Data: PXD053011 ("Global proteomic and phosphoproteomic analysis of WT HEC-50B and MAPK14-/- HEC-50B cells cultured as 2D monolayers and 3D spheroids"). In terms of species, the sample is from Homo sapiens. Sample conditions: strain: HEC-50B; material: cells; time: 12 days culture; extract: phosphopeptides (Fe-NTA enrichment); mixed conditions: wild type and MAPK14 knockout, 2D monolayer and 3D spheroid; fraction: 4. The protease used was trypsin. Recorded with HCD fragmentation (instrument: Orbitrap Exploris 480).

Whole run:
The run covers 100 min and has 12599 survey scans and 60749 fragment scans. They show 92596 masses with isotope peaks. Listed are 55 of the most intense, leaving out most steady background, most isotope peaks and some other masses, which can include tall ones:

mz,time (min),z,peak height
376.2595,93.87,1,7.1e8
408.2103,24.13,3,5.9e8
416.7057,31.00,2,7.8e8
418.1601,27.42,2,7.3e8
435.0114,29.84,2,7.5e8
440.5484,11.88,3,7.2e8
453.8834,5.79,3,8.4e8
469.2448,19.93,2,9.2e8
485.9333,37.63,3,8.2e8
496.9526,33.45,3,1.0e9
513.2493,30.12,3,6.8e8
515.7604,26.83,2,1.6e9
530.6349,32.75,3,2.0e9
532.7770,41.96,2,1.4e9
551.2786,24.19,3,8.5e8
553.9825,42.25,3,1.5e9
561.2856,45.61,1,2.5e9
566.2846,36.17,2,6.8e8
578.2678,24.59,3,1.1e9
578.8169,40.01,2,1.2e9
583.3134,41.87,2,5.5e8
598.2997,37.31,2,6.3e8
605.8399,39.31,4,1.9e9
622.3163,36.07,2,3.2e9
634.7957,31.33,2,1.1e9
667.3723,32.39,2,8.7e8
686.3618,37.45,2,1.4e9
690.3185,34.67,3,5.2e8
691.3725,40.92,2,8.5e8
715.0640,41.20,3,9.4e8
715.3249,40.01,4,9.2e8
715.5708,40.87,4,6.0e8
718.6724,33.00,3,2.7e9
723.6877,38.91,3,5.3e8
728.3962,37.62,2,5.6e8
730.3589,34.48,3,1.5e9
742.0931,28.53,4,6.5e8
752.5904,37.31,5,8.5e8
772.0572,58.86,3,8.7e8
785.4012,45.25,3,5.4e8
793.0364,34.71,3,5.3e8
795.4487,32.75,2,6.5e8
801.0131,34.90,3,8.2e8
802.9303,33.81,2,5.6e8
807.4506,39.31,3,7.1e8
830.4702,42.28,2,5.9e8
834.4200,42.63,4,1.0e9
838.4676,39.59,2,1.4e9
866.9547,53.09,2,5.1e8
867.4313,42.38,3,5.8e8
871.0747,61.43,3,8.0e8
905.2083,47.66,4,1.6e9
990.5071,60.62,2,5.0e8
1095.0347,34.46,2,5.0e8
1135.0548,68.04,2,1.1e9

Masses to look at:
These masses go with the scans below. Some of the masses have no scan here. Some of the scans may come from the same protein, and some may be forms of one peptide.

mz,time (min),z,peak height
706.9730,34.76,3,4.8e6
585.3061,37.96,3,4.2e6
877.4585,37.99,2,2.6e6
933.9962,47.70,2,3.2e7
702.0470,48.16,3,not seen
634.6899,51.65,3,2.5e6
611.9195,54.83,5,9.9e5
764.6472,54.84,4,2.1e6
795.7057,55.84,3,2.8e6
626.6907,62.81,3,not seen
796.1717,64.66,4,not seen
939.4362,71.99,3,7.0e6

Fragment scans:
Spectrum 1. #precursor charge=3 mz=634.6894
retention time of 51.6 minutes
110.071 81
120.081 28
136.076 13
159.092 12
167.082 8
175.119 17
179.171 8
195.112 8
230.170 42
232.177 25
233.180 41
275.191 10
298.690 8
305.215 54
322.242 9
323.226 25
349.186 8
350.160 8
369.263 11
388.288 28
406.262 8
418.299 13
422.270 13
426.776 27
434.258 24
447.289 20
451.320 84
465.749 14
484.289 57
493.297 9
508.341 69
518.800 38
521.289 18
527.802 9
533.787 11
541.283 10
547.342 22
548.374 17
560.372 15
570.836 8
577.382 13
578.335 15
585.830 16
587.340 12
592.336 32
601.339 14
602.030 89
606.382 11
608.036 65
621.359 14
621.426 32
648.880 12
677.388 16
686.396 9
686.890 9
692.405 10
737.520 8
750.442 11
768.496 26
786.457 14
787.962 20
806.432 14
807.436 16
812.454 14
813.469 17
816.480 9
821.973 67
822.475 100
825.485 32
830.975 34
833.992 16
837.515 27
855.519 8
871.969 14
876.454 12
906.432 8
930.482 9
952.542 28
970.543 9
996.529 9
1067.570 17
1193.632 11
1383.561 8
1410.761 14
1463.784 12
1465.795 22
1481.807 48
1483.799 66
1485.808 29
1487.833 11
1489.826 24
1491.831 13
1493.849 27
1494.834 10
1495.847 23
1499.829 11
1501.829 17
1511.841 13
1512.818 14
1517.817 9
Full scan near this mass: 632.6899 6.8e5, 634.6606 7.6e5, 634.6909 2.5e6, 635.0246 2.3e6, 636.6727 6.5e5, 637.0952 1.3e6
Peptide: (tmtpro)-K(tmtpro)DDS(ph)FLGK(tmtpro) 0.99
Source protein: Alpha-parvin (PARVA, Q9NVD7)
Peaks accounted for: immonium F 120.081 | cleaved tag 305.215 | b1^2 369.263 | b2^2 426.776 | y1 451.320 | b3^2 484.289 | y2 508.341 | b4-H3PO4^2 518.800 | b5-H3PO4^2 592.336 | p-H3PO4^3 602.030 | y3 621.426 | b6-H3PO4^2 648.880 | b7-H3PO4^2 677.388 | b1 737.520 | y4 768.496 | y5-H3PO4 837.515 | y6-H3PO4 952.542 | y7-H3PO4 1067.570

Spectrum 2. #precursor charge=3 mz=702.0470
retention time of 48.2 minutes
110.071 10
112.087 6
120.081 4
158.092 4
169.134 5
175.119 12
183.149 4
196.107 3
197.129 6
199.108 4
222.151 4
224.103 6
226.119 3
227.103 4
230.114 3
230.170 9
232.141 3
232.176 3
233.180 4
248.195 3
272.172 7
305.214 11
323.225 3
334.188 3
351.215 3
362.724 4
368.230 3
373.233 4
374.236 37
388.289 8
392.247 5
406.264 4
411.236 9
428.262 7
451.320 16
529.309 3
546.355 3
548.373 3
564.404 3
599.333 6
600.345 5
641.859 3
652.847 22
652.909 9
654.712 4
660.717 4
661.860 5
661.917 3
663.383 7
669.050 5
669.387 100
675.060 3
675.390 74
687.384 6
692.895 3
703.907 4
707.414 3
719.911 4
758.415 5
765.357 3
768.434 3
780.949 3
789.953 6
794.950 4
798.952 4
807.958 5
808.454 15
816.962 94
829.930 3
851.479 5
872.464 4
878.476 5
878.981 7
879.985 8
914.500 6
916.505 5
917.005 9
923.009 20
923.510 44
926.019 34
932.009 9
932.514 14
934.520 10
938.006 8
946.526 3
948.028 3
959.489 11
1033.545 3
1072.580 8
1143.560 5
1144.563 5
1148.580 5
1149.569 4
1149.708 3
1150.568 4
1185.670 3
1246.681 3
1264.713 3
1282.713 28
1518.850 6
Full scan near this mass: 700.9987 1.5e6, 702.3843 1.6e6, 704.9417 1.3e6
Peptide: (tmtpro)-S(ph)PPRPLLSNASATPVGR 0.99
Source protein: Anillin (ANLN, Q9NQW6)
Peaks accounted for: immonium R-NH3 112.087 | y1-NH3 158.092 | y1 175.119 | internal ASA 230.114 | y2 232.141 | cleaved tag 305.214 | internal PPR 351.215 | b4-H3PO4^2 362.724 | y4-NH3 411.236 | y4 428.262 | y5 529.309 | y6 600.345 | y13^2 641.859 | p-H3PO4^3 669.387 | y7 687.384 | b11-H3PO4^2 703.907 | y14^2 719.911 | y8 758.415 | y15^2 768.434 | b13-H3PO4^2 789.953 | y16-H2O^2 807.958 | y16-NH3^2 808.454 | y16^2 816.962 | b13-H2O^2 829.930 | y9 872.464 | y10 959.489 | y11 1072.580 | y12 1185.670 | y13 1282.713 | y15-NH3 1518.850

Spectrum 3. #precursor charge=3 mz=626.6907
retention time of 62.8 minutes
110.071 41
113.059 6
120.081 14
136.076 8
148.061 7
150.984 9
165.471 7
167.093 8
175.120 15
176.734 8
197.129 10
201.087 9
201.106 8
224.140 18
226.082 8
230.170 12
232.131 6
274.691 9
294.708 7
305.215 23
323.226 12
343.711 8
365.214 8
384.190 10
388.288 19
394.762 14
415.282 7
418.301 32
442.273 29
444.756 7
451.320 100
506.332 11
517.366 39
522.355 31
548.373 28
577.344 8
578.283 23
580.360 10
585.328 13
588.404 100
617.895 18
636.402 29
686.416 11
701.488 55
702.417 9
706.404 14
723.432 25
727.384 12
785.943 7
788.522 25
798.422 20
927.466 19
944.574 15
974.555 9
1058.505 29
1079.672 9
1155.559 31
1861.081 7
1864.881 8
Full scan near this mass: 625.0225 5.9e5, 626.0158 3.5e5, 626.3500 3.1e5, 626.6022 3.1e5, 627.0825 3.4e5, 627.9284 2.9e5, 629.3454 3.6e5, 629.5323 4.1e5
Peptide: (tmtpro)-IVALSSS(ph)LSNAK(tmtpro) 0.50 or (tmtpro)-IVALSS(ph)SLSNAK(tmtpro) 0.50
The fragments leave the site open.
Source protein: U5 small nuclear ribonucleoprotein 200 kDa helicase (SNRNP200, O75643)
Peaks accounted for (first sequence): cleaved tag 305.215 | b1 418.301 | y1 451.320 | b2 517.366 | y2 522.355 | b3 588.404 | y3 636.402 | b4 701.488 | y4-NH3 706.404 | y4 723.432 | b5 788.522 | b7-H3PO4 944.574

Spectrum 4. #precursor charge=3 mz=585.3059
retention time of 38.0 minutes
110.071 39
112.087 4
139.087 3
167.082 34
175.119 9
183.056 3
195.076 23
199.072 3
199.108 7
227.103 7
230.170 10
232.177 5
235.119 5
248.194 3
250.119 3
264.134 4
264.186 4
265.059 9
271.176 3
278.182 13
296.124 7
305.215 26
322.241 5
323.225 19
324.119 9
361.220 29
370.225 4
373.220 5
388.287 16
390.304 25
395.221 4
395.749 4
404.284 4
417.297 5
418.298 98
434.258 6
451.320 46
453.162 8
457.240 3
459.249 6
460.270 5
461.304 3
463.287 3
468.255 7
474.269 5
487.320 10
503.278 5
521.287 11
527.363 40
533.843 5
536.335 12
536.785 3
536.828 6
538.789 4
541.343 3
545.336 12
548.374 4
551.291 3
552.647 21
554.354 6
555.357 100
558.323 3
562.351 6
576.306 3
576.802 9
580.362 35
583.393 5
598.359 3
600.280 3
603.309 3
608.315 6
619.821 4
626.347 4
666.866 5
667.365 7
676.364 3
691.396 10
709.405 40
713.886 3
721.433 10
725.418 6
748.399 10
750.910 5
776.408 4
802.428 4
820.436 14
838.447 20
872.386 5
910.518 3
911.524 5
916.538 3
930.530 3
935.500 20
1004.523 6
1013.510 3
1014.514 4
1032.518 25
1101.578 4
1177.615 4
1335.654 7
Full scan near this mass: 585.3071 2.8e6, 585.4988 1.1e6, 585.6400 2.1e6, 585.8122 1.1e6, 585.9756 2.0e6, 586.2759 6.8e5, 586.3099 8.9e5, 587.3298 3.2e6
Peptide: (tmtpro)-LHPS(ph)PEEEK(tmtpro) 0.99
Source protein: Small ribosomal subunit protein eS27 (RPS27, P42677)
Peaks accounted for: immonium H 110.071 | internal PE-CO 199.108 | internal PE 227.103 | internal HP 235.119 | internal PS(ph) 265.059 | b2^2 278.182 | cleaved tag 305.215 | b4-H3PO4^2 361.220 | a1 390.304 | b1 418.298 | y1 451.320 | y5-H2O^2 459.249 | y5^2 468.255 | b6-H3PO4^2 474.269 | a2 527.363 | b7-H3PO4^2 538.789 | y7-H3PO4^2 551.291 | p-H3PO4^3 552.647 | b2 555.357 | y2-H2O 562.351 | y2 580.362 | y7^2 600.280 | b8-H3PO4^2 603.309 | y8-H3PO4^2 619.821 | y3-H2O 691.396 | y3 709.405 | b4-H3PO4 721.433 | y4-H2O 820.436 | y4 838.447 | y5 935.500 | y6-H3PO4 1004.523 | y7-H3PO4 1101.578

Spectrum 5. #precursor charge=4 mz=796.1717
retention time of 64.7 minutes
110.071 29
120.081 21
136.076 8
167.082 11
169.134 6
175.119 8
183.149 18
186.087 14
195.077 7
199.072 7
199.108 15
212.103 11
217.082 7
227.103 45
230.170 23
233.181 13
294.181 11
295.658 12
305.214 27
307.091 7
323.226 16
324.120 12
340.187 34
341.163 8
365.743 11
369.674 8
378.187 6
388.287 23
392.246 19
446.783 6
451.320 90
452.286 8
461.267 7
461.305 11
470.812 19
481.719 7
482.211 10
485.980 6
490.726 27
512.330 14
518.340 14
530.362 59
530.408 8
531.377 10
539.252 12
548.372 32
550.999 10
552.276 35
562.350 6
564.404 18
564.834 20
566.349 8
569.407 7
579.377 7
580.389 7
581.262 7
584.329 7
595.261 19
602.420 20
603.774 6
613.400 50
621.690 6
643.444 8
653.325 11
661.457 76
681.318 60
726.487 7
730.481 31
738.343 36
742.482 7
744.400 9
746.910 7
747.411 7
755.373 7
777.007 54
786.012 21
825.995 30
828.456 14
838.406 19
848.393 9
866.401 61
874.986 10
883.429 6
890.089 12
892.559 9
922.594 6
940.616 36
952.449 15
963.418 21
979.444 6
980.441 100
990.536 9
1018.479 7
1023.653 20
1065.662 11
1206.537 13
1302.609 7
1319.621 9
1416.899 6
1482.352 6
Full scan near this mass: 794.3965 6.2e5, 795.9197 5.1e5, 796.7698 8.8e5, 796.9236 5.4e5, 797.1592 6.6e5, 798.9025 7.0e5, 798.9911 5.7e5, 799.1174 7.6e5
Peptide: (tmtpro)-SC(cam)EGQNPELLPK(tmtpro)T(ph)PIS(ph)PLK(tmtpro) picked at isotope +1 0.99
Source protein: Anillin (ANLN, Q9NQW6)
Peaks accounted for: cleaved tag 305.214 | internal PEL 340.187 | y4-H3PO4^2 365.743 | b1 392.246 | y1 451.320 | y6-H3PO4^2 470.812 | b2 552.276 | y2 564.404 | y3-H2O 643.444 | a3 653.325 | y3 661.457 | b3 681.318 | y4-H3PO4 730.481 | b4 738.343 | y9-H3PO4^2 825.995 | y4 828.456 | a5 838.406 | b5-H2O 848.393 | b5 866.401 | y9^2 874.986 | y6-H3PO4 940.616 | a6 952.449 | b6-NH3 963.418 | b6 980.441 | b8 1206.537 | b9 1319.621

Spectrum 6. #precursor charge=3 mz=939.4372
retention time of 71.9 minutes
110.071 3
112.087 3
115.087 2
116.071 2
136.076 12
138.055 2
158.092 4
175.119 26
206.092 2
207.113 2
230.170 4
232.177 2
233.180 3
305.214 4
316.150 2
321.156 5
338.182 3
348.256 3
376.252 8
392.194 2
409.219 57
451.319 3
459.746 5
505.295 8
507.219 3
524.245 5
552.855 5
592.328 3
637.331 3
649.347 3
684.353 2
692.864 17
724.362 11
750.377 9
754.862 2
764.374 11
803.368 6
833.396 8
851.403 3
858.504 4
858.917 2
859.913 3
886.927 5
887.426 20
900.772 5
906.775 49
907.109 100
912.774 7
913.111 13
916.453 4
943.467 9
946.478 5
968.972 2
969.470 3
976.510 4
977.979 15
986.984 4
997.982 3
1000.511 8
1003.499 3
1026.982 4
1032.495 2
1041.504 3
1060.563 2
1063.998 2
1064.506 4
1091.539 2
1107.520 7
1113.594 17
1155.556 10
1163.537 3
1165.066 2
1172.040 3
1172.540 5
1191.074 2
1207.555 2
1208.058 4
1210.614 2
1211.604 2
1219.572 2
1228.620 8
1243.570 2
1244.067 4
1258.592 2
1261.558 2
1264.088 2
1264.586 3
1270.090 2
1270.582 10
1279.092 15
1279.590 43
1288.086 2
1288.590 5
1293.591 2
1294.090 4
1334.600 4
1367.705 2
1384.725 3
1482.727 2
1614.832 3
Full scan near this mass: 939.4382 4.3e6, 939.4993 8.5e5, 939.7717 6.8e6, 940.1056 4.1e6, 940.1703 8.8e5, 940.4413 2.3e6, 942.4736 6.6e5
Peptide: (tmtpro)-AESGDS(ph)LGSEDRDLLYSIDAYR 0.99
Source protein: Anillin (ANLN, Q9NQW6)
Peaks accounted for: immonium R-NH3 112.087 | immonium Y 136.076 | y1-NH3 158.092 | y1 175.119 | cleaved tag 305.214 | internal SID 316.150 | y2-NH3 321.156 | y2 338.182 | a1 348.256 | b1 376.252 | y3-NH3 392.194 | y3 409.219 | b2 505.295 | y4-NH3 507.219 | y4 524.245 | b3 592.328 | y5 637.331 | b4 649.347 | y11-NH3^2 684.353 | y11^2 692.864 | y6 724.362 | y12^2 750.377 | b5 764.374 | b13-H3PO4^2 803.368 | b6-H3PO4 833.396 | b14-H3PO4^2 859.913 | y15^2 886.927 | y7 887.426 | p-H3PO4^3 906.775 | p-H3PO4^3+i 907.109 | b15-H3PO4^2 916.453 | y16^2 943.467 | b7-H3PO4 946.478 | y17-H3PO4^2 977.979 | b16-H3PO4^2 997.982 | y8 1000.511 | b8-H3PO4 1003.499 | b17-H3PO4^2 1041.504 | y19-H3PO4^2 1063.998 | y19-H3PO4^2+i 1064.506 | y20-H3PO4^2 1107.520 | y9 1113.594 | b19-H3PO4^2 1155.556 | y21-H3PO4^2 1172.040 | y21-H3PO4^2+i 1172.540 | b20-H3PO4^2 1191.074 | y10-H2O 1210.614 | y10-NH3 1211.604 | b10-H3PO4 1219.572 | y10 1228.620 | b11-H3PO4 1334.600 | y11-NH3 1367.705 | y11 1384.725 | y12-NH3 1482.727

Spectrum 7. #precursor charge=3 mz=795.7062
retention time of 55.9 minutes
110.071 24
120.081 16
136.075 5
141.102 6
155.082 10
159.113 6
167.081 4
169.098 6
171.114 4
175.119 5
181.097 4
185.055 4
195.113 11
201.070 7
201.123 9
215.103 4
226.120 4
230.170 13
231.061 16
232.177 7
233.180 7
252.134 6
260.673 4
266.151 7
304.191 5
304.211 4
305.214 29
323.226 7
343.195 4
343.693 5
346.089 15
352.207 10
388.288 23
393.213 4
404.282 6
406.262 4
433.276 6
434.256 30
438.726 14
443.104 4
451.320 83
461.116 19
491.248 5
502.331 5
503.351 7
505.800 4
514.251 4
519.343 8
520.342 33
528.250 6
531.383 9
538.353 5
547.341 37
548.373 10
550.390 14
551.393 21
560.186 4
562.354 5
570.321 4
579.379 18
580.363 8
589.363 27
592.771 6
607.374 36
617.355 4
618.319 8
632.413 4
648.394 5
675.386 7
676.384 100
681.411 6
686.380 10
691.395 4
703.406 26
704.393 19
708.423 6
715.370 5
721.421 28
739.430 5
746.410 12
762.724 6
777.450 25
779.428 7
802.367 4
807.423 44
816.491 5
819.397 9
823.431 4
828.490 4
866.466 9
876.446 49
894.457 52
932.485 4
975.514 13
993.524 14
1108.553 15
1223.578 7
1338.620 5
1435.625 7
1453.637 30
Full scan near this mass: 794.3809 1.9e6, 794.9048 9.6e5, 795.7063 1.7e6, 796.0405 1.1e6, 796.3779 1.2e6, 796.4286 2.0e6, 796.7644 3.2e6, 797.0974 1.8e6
Peptide: (tmtpro)-EIEMSVDDDDINSS(ph)K(tmtpro) 0.95
Source protein: Anillin (ANLN, Q9NQW6)
Peaks accounted for: internal VD 215.103 | internal DD 231.061 | y2-H3PO4^2 260.673 | y3-H3PO4^2 304.191 | cleaved tag 305.214 | internal DDD 346.089 | a1 406.262 | b1 434.256 | y1 451.320 | internal DDDD 461.116 | a2 519.343 | y2-H3PO4 520.342 | b2 547.341 | y3-H3PO4 607.374 | y2 618.319 | a3 648.394 | b3 676.384 | y4-H3PO4 721.421 | a4 779.428 | y4-NH3 802.367 | b4 807.423 | y4 819.397 | a5 866.466 | b5-H2O 876.446 | b5 894.457 | y5 932.485 | b6-H2O 975.514 | b6 993.524 | b7 1108.553 | b8 1223.578 | b10-H2O 1435.625 | b10 1453.637

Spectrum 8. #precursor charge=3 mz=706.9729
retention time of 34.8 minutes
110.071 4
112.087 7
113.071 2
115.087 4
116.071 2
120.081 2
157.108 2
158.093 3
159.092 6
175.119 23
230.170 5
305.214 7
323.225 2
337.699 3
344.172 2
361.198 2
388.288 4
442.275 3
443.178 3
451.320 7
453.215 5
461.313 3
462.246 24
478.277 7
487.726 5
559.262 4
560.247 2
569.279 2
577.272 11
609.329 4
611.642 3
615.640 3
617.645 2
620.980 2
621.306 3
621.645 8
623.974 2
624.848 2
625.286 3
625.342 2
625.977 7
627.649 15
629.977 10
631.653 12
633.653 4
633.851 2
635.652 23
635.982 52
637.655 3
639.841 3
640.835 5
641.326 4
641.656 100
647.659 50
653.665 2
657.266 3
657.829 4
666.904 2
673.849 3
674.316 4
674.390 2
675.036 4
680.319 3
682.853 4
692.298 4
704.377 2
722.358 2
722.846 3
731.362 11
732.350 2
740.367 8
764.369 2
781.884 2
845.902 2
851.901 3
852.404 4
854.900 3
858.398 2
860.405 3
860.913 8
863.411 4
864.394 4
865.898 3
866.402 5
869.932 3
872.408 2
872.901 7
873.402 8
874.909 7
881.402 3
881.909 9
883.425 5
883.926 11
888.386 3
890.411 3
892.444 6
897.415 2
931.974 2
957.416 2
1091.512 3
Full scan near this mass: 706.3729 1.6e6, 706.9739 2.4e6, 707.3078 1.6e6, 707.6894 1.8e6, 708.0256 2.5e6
Peptide: (tmtpro)-RGSS(ph)FQS(ph)GRDDTWR 0.65 or (tmtpro)-RGS(ph)SFQS(ph)GRDDTWR 0.35
The fragments leave the site open.
Source protein: Exocyst complex component 2 (EXOC2, Q96KP1)
Peaks accounted for (first sequence): immonium R-NH3 112.087 | immonium F 120.081 | y1-H2O 157.108 | y1-NH3 158.093 | immonium W 159.092 | y1 175.119 | cleaved tag 305.214 | b4-H3PO4^2 337.699 | y2-NH3 344.172 | y2 361.198 | y7^2 453.215 | b1 461.313 | y3 462.246 | y8-H3PO4^2 487.726 | y4-H2O 559.262 | y4-NH3 560.247 | y4 577.272 | y10-H3PO4^2 625.286 | p-H3PO4^3 674.316 | b4-H3PO4 674.390 | y5 692.298

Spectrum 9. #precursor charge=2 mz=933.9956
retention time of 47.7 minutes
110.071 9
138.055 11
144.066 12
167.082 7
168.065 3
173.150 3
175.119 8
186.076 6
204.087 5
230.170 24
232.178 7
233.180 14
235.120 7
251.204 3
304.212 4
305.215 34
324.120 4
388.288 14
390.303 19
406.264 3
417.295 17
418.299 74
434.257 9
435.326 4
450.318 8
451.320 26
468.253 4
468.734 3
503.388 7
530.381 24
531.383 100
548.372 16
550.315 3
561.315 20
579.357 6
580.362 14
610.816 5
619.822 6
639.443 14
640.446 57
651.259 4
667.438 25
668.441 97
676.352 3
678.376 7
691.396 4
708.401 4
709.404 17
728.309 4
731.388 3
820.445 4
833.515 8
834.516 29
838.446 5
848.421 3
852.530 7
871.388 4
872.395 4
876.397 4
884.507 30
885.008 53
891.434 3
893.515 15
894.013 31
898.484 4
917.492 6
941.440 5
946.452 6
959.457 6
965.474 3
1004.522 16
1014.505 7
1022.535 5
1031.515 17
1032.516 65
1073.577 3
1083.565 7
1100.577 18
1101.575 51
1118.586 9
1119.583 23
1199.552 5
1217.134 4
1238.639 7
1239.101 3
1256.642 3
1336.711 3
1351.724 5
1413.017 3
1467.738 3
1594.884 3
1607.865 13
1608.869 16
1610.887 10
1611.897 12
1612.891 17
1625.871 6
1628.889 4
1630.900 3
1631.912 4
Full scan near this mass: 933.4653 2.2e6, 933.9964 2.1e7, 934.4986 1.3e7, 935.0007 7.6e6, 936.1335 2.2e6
Against scan 4, this peptide measures about 113.08 Da heavier. The peaks in common include scan 4's b1, y1, y2, y3, y4 and y5^2. Shifted by that mass: that scan's b2 to 668.441 (b3 here).
Peptide: (tmtpro)-LLHPS(ph)PEEEK(tmtpro) 0.99
Source protein: Small ribosomal subunit protein eS27 (RPS27, P42677)
Peaks accounted for: immonium H 110.071 | internal HP 235.120 | cleaved tag 305.215 | a1 390.303 | b1 418.299 | y1 451.320 | y5^2 468.253 | a2 503.388 | b2 531.383 | y2 580.362 | y8-H3PO4^2 619.822 | a3 640.446 | b3 668.441 | y3-H2O 691.396 | y3 709.404 | y4-H2O 820.445 | b5-H3PO4 834.516 | y4 838.446 | p-H3PO4^2 885.008 | y5-H2O 917.492 | y6-H3PO4 1004.522 | y7-H3PO4 1101.575 | y7 1199.552 | y8-H3PO4 1238.639 | y9-H3PO4 1351.724

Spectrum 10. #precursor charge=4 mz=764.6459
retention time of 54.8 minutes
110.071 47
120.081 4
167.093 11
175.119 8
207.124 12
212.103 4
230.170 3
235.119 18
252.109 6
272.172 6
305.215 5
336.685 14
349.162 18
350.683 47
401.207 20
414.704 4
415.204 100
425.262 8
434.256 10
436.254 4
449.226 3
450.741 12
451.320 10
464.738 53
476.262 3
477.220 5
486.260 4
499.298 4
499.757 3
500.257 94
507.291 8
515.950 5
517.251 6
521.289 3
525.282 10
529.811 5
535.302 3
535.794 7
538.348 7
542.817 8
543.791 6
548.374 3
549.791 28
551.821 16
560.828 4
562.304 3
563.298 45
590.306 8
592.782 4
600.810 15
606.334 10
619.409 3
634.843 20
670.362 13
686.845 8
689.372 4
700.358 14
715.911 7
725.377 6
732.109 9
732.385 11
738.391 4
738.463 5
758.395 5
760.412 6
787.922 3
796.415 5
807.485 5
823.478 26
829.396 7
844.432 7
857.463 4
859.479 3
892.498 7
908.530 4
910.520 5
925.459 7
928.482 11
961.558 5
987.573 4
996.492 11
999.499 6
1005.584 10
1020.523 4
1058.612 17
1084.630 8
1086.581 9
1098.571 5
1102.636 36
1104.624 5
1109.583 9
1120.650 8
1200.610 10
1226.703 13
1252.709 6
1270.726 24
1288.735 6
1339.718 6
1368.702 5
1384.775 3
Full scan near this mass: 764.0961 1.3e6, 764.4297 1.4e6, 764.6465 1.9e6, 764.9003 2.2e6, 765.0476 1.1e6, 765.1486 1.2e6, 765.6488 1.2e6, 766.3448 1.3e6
Peptide: (tmtpro)-EEHEVAVLGAPHNPAPPTS(ph)TVIHIR 0.85 or (tmtpro)-EEHEVAVLGAPHNPAPPT(ph)STVIHIR 0.10
The fragments leave the site open.
Source protein: Interferon-induced transmembrane protein 3 (IFITM3, Q01628)
Peaks accounted for (first sequence): immonium H 110.071 | y1 175.119 | internal PH-CO 207.124 | internal NP 212.103 | internal PH 235.119 | internal HN 252.109 | cleaved tag 305.215 | internal PHN 349.162 | b3^2 350.683 | b4^2 415.204 | y3 425.262 | b1 434.256 | b5^2 464.738 | b6^2 500.257 | internal PHNPA 517.251 | b12^3 525.282 | a2 535.302 | y4 538.348 | b7^2 549.791 | y10-H3PO4^2 551.821 | b2 563.298 | y10^2 600.810 | b8^2 606.334 | b9^2 634.843 | b10^2 670.362 | b3 700.358 | y6 738.463 | y7-H3PO4 807.485 | b4 829.396 | b13^2 844.432 | y8-H3PO4 908.530 | b6 999.499 | y9-H3PO4 1005.584 | y19-NH3^2 1020.523 | b7 1098.571 | y10-H3PO4 1102.636 | y10 1200.610 | y12-H3PO4 1270.726 | b10 1339.718 | y12 1368.702 | y13-H3PO4 1384.775

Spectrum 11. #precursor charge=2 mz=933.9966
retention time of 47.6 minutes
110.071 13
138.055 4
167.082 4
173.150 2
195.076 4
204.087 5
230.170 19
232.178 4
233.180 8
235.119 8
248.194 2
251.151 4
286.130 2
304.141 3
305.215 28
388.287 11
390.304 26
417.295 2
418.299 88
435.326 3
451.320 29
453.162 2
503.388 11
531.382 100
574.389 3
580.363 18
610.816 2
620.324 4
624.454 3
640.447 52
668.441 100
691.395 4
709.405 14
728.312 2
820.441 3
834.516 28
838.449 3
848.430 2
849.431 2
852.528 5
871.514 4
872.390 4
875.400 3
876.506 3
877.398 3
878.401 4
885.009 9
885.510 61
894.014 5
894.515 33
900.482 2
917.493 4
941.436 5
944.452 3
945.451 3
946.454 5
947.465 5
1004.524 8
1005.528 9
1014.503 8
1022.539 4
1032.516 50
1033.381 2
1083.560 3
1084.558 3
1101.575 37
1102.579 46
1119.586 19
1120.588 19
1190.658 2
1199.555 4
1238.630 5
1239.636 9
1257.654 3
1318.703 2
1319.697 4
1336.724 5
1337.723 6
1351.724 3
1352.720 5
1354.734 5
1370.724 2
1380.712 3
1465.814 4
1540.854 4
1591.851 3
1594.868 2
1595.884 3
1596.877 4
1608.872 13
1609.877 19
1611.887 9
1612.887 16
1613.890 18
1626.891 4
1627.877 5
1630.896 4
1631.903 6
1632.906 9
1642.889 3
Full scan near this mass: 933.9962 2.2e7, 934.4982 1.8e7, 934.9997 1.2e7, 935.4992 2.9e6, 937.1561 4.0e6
Same precursor as scan 9 and at about the same time. The peaks in common include scan 9's b1, b2, b3, y1, y2, y3, y4 and y7.
Peptide: (tmtpro)-LLHPS(ph)PEEEK(tmtpro) 0.99
Source protein: Small ribosomal subunit protein eS27 (RPS27, P42677)
Peaks accounted for: immonium H 110.071 | internal HP 235.119 | internal LH 251.151 | cleaved tag 305.215 | a1 390.304 | b1 418.299 | y1 451.320 | a2 503.388 | b2 531.382 | y2 580.363 | a3 640.447 | b3 668.441 | y3-H2O 691.395 | y3 709.405 | y4-H2O 820.441 | b5-H3PO4 834.516 | y4 838.449 | p-H3PO4^2 885.009 | y5-H2O 917.493 | y6-H3PO4 1004.524 | y6-H3PO4+i 1005.528 | y7-H3PO4 1101.575 | y7-H3PO4+i 1102.579 | y7 1199.555 | y8-H3PO4 1238.630 | b9-H3PO4 1318.703 | y9-H3PO4 1351.724

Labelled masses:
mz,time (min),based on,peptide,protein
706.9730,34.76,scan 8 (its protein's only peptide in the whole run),(tmtpro)-RGSS(ph)FQS(ph)GRDDTWR (site uncertain),EXOC2 (rests on one peptide)
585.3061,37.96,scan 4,(tmtpro)-LHPS(ph)PEEEK(tmtpro),RPS27
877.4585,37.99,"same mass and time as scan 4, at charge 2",(tmtpro)-LHPS(ph)PEEEK(tmtpro),RPS27
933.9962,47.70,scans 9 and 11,(tmtpro)-LLHPS(ph)PEEEK(tmtpro),RPS27
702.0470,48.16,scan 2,(tmtpro)-S(ph)PPRPLLSNASATPVGR,ANLN
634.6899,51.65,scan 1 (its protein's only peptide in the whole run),(tmtpro)-K(tmtpro)DDS(ph)FLGK(tmtpro),PARVA (rests on one peptide)
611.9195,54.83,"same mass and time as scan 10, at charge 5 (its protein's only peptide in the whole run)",(tmtpro)-EEHEVAVLGAPHNPAPPTS(ph)TVIHIR (site uncertain),IFITM3 (rests on one peptide)
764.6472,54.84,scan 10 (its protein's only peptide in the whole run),(tmtpro)-EEHEVAVLGAPHNPAPPTS(ph)TVIHIR (site uncertain),IFITM3 (rests on one peptide)
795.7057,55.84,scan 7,(tmtpro)-EIEMSVDDDDINSS(ph)K(tmtpro),ANLN
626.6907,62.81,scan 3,(tmtpro)-IVALSSS(ph)LSNAK(tmtpro) (site uncertain),SNRNP200
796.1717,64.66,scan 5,(tmtpro)-SC(cam)EGQNPELLPK(tmtpro)T(ph)PIS(ph)PLK(tmtpro) picked at isotope +1,ANLN
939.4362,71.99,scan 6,(tmtpro)-AESGDS(ph)LGSEDRDLLYSIDAYR,ANLN

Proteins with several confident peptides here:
- Scans 2, 5, 6 and 7: 4 peptides of Anillin (ANLN, Q9NQW6). These scans cover residues 182-198, 308-326, 549-563 and 656-677 of its 1124 residues.
- Scans 4, 9 and 11: 2 peptides of Small ribosomal subunit protein eS27 (RPS27, P42677). These scans cover residues 7-16 of its 84 residues.